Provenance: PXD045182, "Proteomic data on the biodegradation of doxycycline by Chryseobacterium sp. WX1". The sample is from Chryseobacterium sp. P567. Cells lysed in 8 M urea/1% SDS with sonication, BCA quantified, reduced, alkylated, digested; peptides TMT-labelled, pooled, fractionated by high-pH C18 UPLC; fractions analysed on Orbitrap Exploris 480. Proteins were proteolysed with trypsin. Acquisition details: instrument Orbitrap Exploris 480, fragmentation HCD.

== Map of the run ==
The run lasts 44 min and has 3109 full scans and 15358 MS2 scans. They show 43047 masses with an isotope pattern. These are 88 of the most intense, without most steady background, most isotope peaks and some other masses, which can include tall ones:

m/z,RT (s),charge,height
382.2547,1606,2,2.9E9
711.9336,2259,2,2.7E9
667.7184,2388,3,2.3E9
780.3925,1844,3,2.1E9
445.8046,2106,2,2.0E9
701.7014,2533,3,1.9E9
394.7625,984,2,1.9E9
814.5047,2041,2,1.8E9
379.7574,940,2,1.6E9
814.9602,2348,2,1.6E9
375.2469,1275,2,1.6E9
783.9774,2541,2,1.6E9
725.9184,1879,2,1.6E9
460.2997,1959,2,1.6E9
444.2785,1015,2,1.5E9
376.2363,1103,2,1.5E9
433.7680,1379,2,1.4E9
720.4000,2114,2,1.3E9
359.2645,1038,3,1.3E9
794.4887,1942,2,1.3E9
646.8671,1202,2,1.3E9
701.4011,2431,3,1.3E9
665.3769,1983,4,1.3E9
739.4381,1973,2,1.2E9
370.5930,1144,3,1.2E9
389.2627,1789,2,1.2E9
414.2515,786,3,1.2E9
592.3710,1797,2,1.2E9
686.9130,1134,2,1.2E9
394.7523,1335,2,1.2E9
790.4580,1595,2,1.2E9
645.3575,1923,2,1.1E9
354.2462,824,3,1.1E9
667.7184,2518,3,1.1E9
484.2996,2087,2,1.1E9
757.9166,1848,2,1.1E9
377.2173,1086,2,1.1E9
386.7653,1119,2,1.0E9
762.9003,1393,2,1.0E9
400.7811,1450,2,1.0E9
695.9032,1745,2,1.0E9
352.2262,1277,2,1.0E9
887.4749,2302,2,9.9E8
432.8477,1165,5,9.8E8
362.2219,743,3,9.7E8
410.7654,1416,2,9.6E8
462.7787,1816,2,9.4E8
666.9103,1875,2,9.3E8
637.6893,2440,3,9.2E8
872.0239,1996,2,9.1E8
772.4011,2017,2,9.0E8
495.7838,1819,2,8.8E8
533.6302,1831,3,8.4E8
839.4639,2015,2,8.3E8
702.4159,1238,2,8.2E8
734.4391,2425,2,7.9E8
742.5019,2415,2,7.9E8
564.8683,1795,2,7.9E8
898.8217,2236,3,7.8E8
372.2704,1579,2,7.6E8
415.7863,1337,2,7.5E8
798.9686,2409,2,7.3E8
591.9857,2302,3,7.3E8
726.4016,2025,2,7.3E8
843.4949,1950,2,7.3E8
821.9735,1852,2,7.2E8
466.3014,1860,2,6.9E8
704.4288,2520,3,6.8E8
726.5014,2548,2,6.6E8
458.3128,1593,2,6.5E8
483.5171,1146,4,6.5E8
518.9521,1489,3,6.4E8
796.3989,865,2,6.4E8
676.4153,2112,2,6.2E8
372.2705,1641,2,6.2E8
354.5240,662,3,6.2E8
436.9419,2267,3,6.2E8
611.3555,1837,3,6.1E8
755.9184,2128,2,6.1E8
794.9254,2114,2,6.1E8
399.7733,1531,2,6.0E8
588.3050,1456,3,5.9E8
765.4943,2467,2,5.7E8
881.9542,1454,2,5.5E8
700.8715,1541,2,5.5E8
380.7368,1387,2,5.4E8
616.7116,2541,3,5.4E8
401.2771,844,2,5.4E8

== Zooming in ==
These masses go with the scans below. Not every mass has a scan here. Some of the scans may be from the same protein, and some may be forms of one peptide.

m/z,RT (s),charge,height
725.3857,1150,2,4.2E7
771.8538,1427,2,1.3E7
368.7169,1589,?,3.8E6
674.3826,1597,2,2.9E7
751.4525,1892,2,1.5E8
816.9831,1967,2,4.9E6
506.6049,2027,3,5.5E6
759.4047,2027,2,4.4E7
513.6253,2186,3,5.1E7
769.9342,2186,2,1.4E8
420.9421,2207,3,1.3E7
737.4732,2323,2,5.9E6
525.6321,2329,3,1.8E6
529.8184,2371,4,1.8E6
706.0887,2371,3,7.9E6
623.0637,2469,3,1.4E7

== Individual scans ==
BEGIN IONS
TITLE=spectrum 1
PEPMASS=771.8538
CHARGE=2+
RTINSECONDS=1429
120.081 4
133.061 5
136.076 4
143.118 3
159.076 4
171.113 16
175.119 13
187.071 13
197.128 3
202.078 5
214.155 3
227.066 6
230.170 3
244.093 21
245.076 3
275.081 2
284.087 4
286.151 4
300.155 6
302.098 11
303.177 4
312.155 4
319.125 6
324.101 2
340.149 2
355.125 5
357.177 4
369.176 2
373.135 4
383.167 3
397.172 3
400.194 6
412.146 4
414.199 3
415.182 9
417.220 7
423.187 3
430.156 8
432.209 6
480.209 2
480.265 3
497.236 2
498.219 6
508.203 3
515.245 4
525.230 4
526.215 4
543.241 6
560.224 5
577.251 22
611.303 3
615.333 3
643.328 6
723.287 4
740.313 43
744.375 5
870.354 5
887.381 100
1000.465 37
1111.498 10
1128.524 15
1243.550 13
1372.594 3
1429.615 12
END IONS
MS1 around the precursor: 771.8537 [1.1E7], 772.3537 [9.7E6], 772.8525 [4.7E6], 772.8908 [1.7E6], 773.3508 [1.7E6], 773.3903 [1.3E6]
What it could be: {"IGEDQIFYC[Carbamidomethyl]NQR": "very strong"}
Peak identities: [(887.381, "y6"), (740.313, "y5"), (1000.465, "y7"), (577.251, "y4"), (244.093, "int(DQ)"), (171.113, "b2"), (1128.524, "y8"), (1243.550, "y9"), (175.119, "y1"), (187.071, "int(GE)"), (1429.615, "y11"), (302.098, "int(GED)"), (1111.498, "y8-NH3"), (415.182, "b4"), (430.156, "int(GEDQ)"), (417.220, "y3"), (300.155, "b3"), (543.241, "b5"), (227.066, "int(ED-H2O)"), (400.194, "y3-NH3"), (355.125, "int(EDQ-H2O)"), (560.224, "y4-NH3"), (870.354, "y6-NH3"), (515.245, "a5"), (159.076, "int(GE-CO)"), (120.081, "immonium F"), (373.135, "int(EDQ)"), (303.177, "y2"), (526.215, "b5-NH3"), (723.287, "y5-NH3"), (357.177, "int(DQI)"), (286.151, "y2-NH3"), (284.087, "int(GED-H2O)"), (136.076, "immonium Y"), (525.230, "b5-H2O"), (143.118, "a2"), (245.076, "int(ED)"), (1372.594, "y10"), (397.172, "b4-H2O"), (324.101, "int(YC[Carbamidomethyl])"), (275.081, "int(C[Carbamidomethyl]N)")]

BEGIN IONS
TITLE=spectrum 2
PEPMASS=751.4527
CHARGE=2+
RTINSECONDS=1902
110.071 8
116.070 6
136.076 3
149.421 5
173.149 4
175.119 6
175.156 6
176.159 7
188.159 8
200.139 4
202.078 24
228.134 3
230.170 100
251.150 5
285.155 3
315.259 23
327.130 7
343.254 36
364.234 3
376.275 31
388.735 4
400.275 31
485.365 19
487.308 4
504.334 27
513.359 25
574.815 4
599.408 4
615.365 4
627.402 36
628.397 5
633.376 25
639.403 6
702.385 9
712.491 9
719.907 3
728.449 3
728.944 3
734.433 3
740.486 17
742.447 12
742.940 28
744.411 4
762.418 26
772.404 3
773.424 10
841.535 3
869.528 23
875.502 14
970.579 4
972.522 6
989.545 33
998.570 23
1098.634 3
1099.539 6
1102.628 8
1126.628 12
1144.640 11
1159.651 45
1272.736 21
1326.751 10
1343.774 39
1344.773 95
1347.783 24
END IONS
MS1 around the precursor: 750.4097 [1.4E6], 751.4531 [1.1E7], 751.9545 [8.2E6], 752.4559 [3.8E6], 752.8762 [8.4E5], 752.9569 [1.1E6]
What it could be: {"[TMT6plex]-LGINIEEQK[TMT6plex]": "very strong"}
Peak identities: [(230.170, "whole tag"), (1159.651, "y8"), (627.402, "b4"), (343.254, "b1"), (989.545, "y6"), (400.275, "b2"), (376.275, "y1"), (742.940, "p-NH3++"), (504.334, "y2"), (762.418, "y4"), (513.359, "b3"), (633.376, "y3"), (869.528, "b6"), (315.259, "a1"), (998.570, "b7"), (485.365, "a3"), (740.486, "b5"), (875.502, "y5"), (742.447, "p-H2O++"), (1126.628, "b8"), (712.491, "a5"), (1102.628, "y7"), (972.522, "y6-NH3"), (970.579, "a7"), (200.139, "int(IN-CO)"), (599.408, "a4"), (487.308, "y2-NH3"), (744.411, "y4-H2O"), (615.365, "y3-H2O"), (841.535, "a6"), (285.155, "int(GIN)"), (1098.634, "a8"), (228.134, "int(IN)")]

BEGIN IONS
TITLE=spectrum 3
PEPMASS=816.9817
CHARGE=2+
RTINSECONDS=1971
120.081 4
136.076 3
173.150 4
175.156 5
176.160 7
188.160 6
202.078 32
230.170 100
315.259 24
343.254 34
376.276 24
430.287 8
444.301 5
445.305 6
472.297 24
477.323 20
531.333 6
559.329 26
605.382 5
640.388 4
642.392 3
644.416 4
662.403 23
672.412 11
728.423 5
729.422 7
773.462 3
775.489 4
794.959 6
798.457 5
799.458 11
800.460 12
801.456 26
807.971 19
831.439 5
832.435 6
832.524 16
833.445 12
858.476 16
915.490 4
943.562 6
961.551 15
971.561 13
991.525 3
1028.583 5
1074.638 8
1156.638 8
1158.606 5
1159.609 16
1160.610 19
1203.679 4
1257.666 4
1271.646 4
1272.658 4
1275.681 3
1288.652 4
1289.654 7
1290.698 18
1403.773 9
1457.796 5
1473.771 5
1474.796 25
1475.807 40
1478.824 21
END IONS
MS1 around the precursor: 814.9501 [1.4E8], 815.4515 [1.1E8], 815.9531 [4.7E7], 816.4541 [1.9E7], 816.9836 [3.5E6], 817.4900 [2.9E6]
What it could be: {"[TMT6plex]-LSEIEGIGQTK[TMT6plex]": "very strong"}
Peak identities: [(230.170, "whole tag"), (343.254, "b1"), (559.329, "b3"), (801.456, "b5"), (315.259, "a1"), (376.276, "y1"), (662.403, "y4"), (477.323, "y2"), (807.971, "p-H2O++"), (1290.698, "y10"), (858.476, "b6"), (961.551, "y7"), (971.561, "b7"), (672.412, "b4"), (1074.638, "y8"), (1156.638, "b9"), (430.287, "b2"), (943.562, "a7"), (531.333, "a3"), (1028.583, "b8"), (605.382, "y3"), (1203.679, "y9"), (775.489, "y5"), (644.416, "a4"), (773.462, "a5")]

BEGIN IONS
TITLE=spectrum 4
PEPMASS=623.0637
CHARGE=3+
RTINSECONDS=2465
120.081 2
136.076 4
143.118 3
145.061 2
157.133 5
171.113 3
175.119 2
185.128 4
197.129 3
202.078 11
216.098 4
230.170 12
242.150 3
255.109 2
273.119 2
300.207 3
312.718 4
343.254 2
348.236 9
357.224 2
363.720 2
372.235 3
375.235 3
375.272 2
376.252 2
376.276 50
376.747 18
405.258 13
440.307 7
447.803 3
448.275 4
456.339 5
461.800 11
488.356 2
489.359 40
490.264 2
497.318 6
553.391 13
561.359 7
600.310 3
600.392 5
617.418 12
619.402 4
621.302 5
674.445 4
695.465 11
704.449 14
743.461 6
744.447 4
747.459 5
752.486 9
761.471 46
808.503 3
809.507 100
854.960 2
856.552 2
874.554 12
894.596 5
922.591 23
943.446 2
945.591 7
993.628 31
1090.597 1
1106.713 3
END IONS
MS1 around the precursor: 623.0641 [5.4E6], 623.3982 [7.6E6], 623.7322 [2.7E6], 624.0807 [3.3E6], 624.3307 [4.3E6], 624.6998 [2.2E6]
What it could be: {"[TMT6plex]-PLIAAGGIALGSQIK[TMT6plex]": "very strong"}
Peak identities: [(809.507, "b7"), (376.276, "y1"), (761.471, "y5"), (489.359, "y2"), (993.628, "b9"), (922.591, "b8"), (704.449, "y4"), (553.391, "b3"), (230.170, "whole tag"), (617.418, "y3"), (874.554, "y6"), (695.465, "b5"), (752.486, "b6"), (440.307, "b2"), (945.591, "y7"), (743.461, "y5-H2O"), (600.392, "y3-NH3"), (157.133, "int(IA-CO)"), (894.596, "a8"), (216.098, "int(SQ)"), (185.128, "int(IA)"), (744.447, "y5-NH3"), (1106.713, "b10"), (143.118, "int(GI-CO)"), (242.150, "int(QI)"), (171.113, "int(GI)"), (372.235, "y5-H2O++"), (856.552, "y6-H2O"), (255.109, "int(GSQ-H2O)"), (273.119, "int(GSQ)"), (145.061, "int(GS)")]

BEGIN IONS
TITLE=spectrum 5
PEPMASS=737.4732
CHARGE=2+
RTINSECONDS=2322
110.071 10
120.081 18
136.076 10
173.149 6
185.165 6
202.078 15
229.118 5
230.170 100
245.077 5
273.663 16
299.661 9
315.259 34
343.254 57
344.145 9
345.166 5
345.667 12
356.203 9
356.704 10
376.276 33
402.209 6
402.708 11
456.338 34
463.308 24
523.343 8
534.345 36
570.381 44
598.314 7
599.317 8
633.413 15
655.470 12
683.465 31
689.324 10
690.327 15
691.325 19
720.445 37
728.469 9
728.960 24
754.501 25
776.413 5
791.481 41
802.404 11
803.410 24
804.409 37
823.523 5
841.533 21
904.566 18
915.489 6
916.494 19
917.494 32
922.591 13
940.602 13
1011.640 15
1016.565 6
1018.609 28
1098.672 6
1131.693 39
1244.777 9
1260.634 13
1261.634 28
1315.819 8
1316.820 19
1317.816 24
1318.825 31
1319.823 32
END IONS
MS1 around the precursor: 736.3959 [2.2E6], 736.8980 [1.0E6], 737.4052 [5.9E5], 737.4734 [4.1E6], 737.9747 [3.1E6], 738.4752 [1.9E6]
What it could be: {"[TMT6plex]-ILNLASVASK[TMT6plex]": "very strong"}
Peak identities: [(230.170, "whole tag"), (343.254, "b1"), (570.381, "b3"), (791.481, "y6"), (1131.693, "y9"), (720.445, "y5"), (534.345, "y3"), (315.259, "a1"), (456.338, "b2"), (376.276, "y1"), (683.465, "b4"), (1018.609, "y8"), (754.501, "b5"), (463.308, "y2"), (728.960, "p-NH3++"), (841.533, "b6"), (904.566, "y7"), (633.413, "y4"), (1011.640, "b8"), (940.602, "b7"), (922.591, "b7-H2O"), (655.470, "a4"), (728.469, "p-H2O++"), (1098.672, "b9"), (823.523, "b6-H2O")]

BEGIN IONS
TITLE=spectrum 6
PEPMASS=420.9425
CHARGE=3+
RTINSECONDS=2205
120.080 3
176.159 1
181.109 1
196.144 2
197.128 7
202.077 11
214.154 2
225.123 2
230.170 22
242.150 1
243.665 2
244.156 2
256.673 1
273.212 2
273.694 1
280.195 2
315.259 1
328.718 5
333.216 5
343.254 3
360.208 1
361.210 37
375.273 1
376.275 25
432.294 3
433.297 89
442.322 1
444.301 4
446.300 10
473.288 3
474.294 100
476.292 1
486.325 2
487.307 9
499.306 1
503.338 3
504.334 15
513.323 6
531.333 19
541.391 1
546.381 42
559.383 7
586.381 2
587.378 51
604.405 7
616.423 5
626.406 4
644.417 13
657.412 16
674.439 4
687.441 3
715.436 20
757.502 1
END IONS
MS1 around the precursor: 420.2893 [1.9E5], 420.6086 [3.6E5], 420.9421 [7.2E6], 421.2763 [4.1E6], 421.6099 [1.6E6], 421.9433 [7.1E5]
What it could be: {"[TMT6plex]-MLIQLGK[TMT6plex]": "strong"}
Peak identities: [(474.294, "b2"), (433.297, "y2"), (587.378, "b3"), (546.381, "y3"), (361.210, "b1"), (376.275, "y1"), (230.170, "whole tag"), (715.436, "b4"), (657.412, "y4-NH3"), (446.300, "a2"), (559.383, "a3"), (333.216, "a1"), (674.439, "y4"), (687.441, "a4"), (214.154, "int(IQ-CO)"), (242.150, "int(IQ)"), (273.694, "y3++")]

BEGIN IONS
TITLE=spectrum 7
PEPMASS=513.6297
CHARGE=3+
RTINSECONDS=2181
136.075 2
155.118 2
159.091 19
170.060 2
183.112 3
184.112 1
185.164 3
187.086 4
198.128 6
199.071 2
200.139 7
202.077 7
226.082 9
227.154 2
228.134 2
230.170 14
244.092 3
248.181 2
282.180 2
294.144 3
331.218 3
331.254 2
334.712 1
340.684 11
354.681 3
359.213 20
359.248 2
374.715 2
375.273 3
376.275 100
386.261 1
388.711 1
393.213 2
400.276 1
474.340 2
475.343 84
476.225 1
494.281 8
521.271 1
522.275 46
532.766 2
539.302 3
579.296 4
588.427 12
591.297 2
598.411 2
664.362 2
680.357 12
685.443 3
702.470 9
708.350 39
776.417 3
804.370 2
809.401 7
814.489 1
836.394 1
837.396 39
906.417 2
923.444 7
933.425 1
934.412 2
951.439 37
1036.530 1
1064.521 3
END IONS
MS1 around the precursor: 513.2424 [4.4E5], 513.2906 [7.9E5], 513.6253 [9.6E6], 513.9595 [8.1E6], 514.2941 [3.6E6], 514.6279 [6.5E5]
What it could be: {"[TMT6plex]-EYWENLVK[TMT6plex]": "strong"}
Peak identities: [(376.275, "y1"), (475.343, "y2"), (522.275, "b2"), (708.350, "b3"), (837.396, "b4"), (951.439, "b5"), (359.213, "b1"), (159.091, "immonium W"), (230.170, "whole tag"), (680.357, "a3"), (588.427, "y3"), (702.470, "y4"), (226.082, "int(EN-H2O)"), (494.281, "a2"), (200.139, "int(NL-CO)"), (923.444, "a5"), (809.401, "a4"), (331.218, "a1"), (244.092, "int(EN)"), (685.443, "y4-NH3"), (1064.521, "b6"), (136.075, "immonium Y"), (228.134, "int(NL)"), (359.248, "y1-NH3"), (934.412, "b5-NH3"), (1036.530, "a6"), (814.489, "y5-NH3"), (933.425, "b5-H2O")]

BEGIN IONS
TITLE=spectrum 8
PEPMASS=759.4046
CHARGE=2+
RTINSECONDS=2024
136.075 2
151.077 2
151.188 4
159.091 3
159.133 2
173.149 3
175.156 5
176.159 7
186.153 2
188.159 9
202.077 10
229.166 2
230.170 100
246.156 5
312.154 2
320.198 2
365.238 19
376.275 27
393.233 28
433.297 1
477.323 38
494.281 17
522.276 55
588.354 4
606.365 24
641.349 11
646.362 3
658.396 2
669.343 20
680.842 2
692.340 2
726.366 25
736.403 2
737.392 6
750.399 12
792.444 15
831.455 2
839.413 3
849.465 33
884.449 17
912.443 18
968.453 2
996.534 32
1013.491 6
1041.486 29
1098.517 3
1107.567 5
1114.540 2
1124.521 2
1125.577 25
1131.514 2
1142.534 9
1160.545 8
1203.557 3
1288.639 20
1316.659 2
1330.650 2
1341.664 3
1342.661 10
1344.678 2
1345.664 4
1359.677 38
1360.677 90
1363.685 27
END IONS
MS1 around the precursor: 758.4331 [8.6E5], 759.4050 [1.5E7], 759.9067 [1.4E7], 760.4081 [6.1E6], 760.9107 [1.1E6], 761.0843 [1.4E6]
What it could be: {"[TMT6plex]-YEFGWETK[TMT6plex]": "very strong"}
Peak identities: [(230.170, "whole tag"), (522.276, "b2"), (477.323, "y2"), (849.465, "y5"), (996.534, "y6"), (1041.486, "b6"), (393.233, "b1"), (376.275, "y1"), (726.366, "b4"), (1125.577, "y7"), (606.365, "y3"), (669.343, "b3"), (365.238, "a1"), (912.443, "b5"), (884.449, "a5"), (494.281, "a2"), (792.444, "y4"), (750.399, "p-H2O++"), (641.349, "a3"), (1142.534, "b7"), (1013.491, "a6"), (1107.567, "y7-H2O"), (588.354, "y3-H2O"), (159.091, "immonium W"), (136.075, "immonium Y"), (1124.521, "b7-H2O"), (831.455, "y5-H2O"), (1114.540, "a7")]

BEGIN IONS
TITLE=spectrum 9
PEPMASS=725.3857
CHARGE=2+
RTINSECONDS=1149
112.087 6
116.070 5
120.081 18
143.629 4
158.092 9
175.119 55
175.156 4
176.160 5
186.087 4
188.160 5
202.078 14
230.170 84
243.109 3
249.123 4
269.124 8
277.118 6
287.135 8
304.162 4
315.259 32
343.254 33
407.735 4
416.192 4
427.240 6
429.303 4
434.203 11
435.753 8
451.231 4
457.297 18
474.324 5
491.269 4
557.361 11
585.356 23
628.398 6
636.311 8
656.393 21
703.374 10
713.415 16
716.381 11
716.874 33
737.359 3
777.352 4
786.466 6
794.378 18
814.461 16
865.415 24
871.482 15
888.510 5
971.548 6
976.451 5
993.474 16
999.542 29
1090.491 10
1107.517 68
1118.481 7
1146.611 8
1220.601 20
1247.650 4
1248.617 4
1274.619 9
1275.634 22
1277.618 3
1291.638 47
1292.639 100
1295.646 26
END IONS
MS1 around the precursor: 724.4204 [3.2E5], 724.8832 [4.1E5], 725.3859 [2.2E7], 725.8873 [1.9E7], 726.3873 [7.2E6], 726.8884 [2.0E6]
What it could be: {"[TMT6plex]-INQAGTGQFER": "very strong"}
Peak identities: [(230.170, "whole tag"), (1107.517, "y10"), (175.119, "y1"), (716.874, "p-NH3++"), (343.254, "b1"), (315.259, "a1"), (999.542, "b8"), (865.415, "y8"), (585.356, "b3"), (656.393, "b4"), (794.378, "y7"), (457.297, "b2"), (120.081, "immonium F"), (713.415, "b5"), (993.474, "y9"), (814.461, "b6"), (871.482, "b7"), (716.381, "p-H2O++"), (434.203, "y3-NH3"), (557.361, "a3"), (1090.491, "y10-NH3"), (158.092, "y1-NH3"), (287.135, "y2-NH3"), (1146.611, "b9"), (636.311, "y5"), (971.548, "a8"), (628.398, "a4"), (277.118, "int(FE)"), (786.466, "a6"), (112.087, "immonium R-NH3"), (976.451, "y9-NH3"), (451.231, "y3"), (304.162, "y2"), (249.123, "int(FE-CO)"), (429.303, "a2"), (186.087, "int(GQ)"), (777.352, "y7-NH3"), (243.109, "int(NQ)"), (737.359, "y6")]

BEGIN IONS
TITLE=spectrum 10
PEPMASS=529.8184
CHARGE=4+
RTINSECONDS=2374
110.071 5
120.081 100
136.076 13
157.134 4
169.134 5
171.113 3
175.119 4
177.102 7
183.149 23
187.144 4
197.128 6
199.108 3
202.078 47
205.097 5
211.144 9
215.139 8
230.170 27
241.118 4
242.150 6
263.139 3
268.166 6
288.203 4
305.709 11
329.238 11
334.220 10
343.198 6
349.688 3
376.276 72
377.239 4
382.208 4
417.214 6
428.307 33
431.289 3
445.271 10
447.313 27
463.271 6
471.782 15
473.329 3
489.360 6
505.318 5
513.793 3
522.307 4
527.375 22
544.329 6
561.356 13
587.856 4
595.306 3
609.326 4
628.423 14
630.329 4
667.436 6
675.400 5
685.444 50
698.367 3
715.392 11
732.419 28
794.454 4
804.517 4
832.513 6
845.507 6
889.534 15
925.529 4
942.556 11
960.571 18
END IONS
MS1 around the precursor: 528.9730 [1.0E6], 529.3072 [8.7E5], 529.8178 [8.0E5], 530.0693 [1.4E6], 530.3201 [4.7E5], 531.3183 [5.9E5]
What it could be: {"[TMT6plex]-VVVTGFGAITPIGNNAK[TMT6plex]": "very strong"}
Peak identities: [(120.081, "immonium F"), (376.276, "y1"), (685.444, "b5"), (428.307, "b2"), (732.419, "y5"), (230.170, "whole tag"), (447.313, "y2"), (183.149, "int(PI-CO)"), (527.375, "b3"), (960.571, "b8"), (889.534, "b7"), (471.782, "y7++"), (628.423, "b4"), (561.356, "y3"), (329.238, "b1"), (715.392, "y5-NH3"), (942.556, "y7"), (211.144, "int(PI)"), (215.139, "int(IT)"), (177.102, "int(GF-CO)"), (832.513, "b6"), (197.128, "int(IT-H2O)"), (845.507, "y6"), (463.271, "y7-NH3++"), (544.329, "y3-NH3"), (242.150, "int(GAI)"), (268.166, "int(PIG)"), (667.436, "b5-H2O"), (343.198, "int(GAIT)"), (675.400, "y4"), (205.097, "int(GF)"), (187.144, "int(IT-CO)"), (925.529, "y7-NH3"), (522.307, "y8++"), (382.208, "int(PIGN)"), (804.517, "a6"), (199.108, "int(TP)"), (513.793, "y8-NH3++"), (171.113, "int(IG)")]

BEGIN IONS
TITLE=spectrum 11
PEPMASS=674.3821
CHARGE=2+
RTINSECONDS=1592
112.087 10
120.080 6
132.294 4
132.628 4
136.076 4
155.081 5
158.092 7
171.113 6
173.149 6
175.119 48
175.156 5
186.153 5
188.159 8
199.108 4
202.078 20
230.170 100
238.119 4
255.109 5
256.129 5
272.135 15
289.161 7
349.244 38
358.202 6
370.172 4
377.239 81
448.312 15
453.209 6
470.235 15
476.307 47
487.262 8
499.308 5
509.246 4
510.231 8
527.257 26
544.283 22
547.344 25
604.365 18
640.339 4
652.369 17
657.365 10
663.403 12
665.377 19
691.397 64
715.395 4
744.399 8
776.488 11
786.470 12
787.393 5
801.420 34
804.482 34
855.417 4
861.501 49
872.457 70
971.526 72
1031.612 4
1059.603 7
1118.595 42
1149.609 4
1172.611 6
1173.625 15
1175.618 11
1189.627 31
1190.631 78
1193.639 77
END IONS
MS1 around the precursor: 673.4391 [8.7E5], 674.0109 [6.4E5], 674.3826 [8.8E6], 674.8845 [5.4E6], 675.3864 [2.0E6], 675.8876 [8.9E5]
What it could be: {"[TMT6plex]-FVAGSIGPTNR": "very strong"}
Peak identities: [(230.170, "whole tag"), (377.239, "b1"), (971.526, "y10"), (872.457, "y9"), (691.397, "b5"), (861.501, "b7"), (175.119, "y1"), (476.307, "b2"), (349.244, "a1"), (804.482, "b6"), (801.420, "y8"), (527.257, "y5-NH3"), (547.344, "b3"), (544.283, "y5"), (665.377, "p-H2O++"), (604.365, "b4"), (272.135, "y2-NH3"), (470.235, "y4-NH3"), (448.312, "a2"), (786.470, "b6-H2O"), (663.403, "a5"), (776.488, "a6"), (112.087, "immonium R-NH3"), (657.365, "y6"), (487.262, "y4"), (744.399, "y7"), (289.161, "y2"), (158.092, "y1-NH3"), (1059.603, "b9"), (171.113, "int(VA)"), (120.080, "immonium F"), (256.129, "int(GPT)"), (155.081, "int(GP)"), (370.172, "int(GPTN)"), (199.108, "int(PT)"), (1031.612, "a9"), (238.119, "int(GPT-H2O)"), (640.339, "y6-NH3")]

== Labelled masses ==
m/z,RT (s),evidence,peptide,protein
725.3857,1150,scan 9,[TMT6plex]-INQAGTGQFER,sufB
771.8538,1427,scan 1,IGEDQIFYC[Carbamidomethyl]NQR,sufB
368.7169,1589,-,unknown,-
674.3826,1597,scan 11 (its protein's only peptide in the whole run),[TMT6plex]-FVAGSIGPTNR,Methionine synthase (A0A4U8VNU1) (rests on one peptide)
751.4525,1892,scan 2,[TMT6plex]-LGINIEEQK[TMT6plex],sufB
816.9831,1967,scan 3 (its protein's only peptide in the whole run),[TMT6plex]-LSEIEGIGQTK[TMT6plex],Lrp/AsnC family transcriptional regulator (A0AAD0YT80) (rests on one peptide)
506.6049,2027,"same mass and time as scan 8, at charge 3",[TMT6plex]-YEFGWETK[TMT6plex],sufB
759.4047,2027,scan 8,[TMT6plex]-YEFGWETK[TMT6plex],sufB
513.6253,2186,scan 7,[TMT6plex]-EYWENLVK[TMT6plex],fabF
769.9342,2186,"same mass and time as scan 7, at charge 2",[TMT6plex]-EYWENLVK[TMT6plex],fabF
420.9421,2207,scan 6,[TMT6plex]-MLIQLGK[TMT6plex],fabF
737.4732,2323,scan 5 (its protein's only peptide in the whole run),[TMT6plex]-ILNLASVASK[TMT6plex],SDR family oxidoreductase (A0AAD0YTT8) (rests on one peptide)
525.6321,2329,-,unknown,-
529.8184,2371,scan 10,[TMT6plex]-VVVTGFGAITPIGNNAK[TMT6plex],fabF
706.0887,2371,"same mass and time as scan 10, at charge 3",[TMT6plex]-VVVTGFGAITPIGNNAK[TMT6plex],fabF
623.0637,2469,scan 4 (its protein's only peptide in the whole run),[TMT6plex]-PLIAAGGIALGSQIK[TMT6plex],Nitronate monooxygenase (A0A411DU54) (rests on one peptide)

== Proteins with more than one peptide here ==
- Scans 1, 2, 8 and 9: 4 peptides of Fe-S cluster assembly protein SufB (sufB, A0A411DRQ0, Chryseobacterium indologenes). These scans cover residues 18-25, 114-122, 214-224 and 427-438 of its 482 residues.
- Scans 6, 7 and 10: 3 peptides of 3-oxoacyl-[acyl-carrier-protein] synthase 2 (fabF, A0A1Z3W4X1, Chryseobacterium indologenes). These scans cover residues 6-30 and 176-182 of its 414 residues.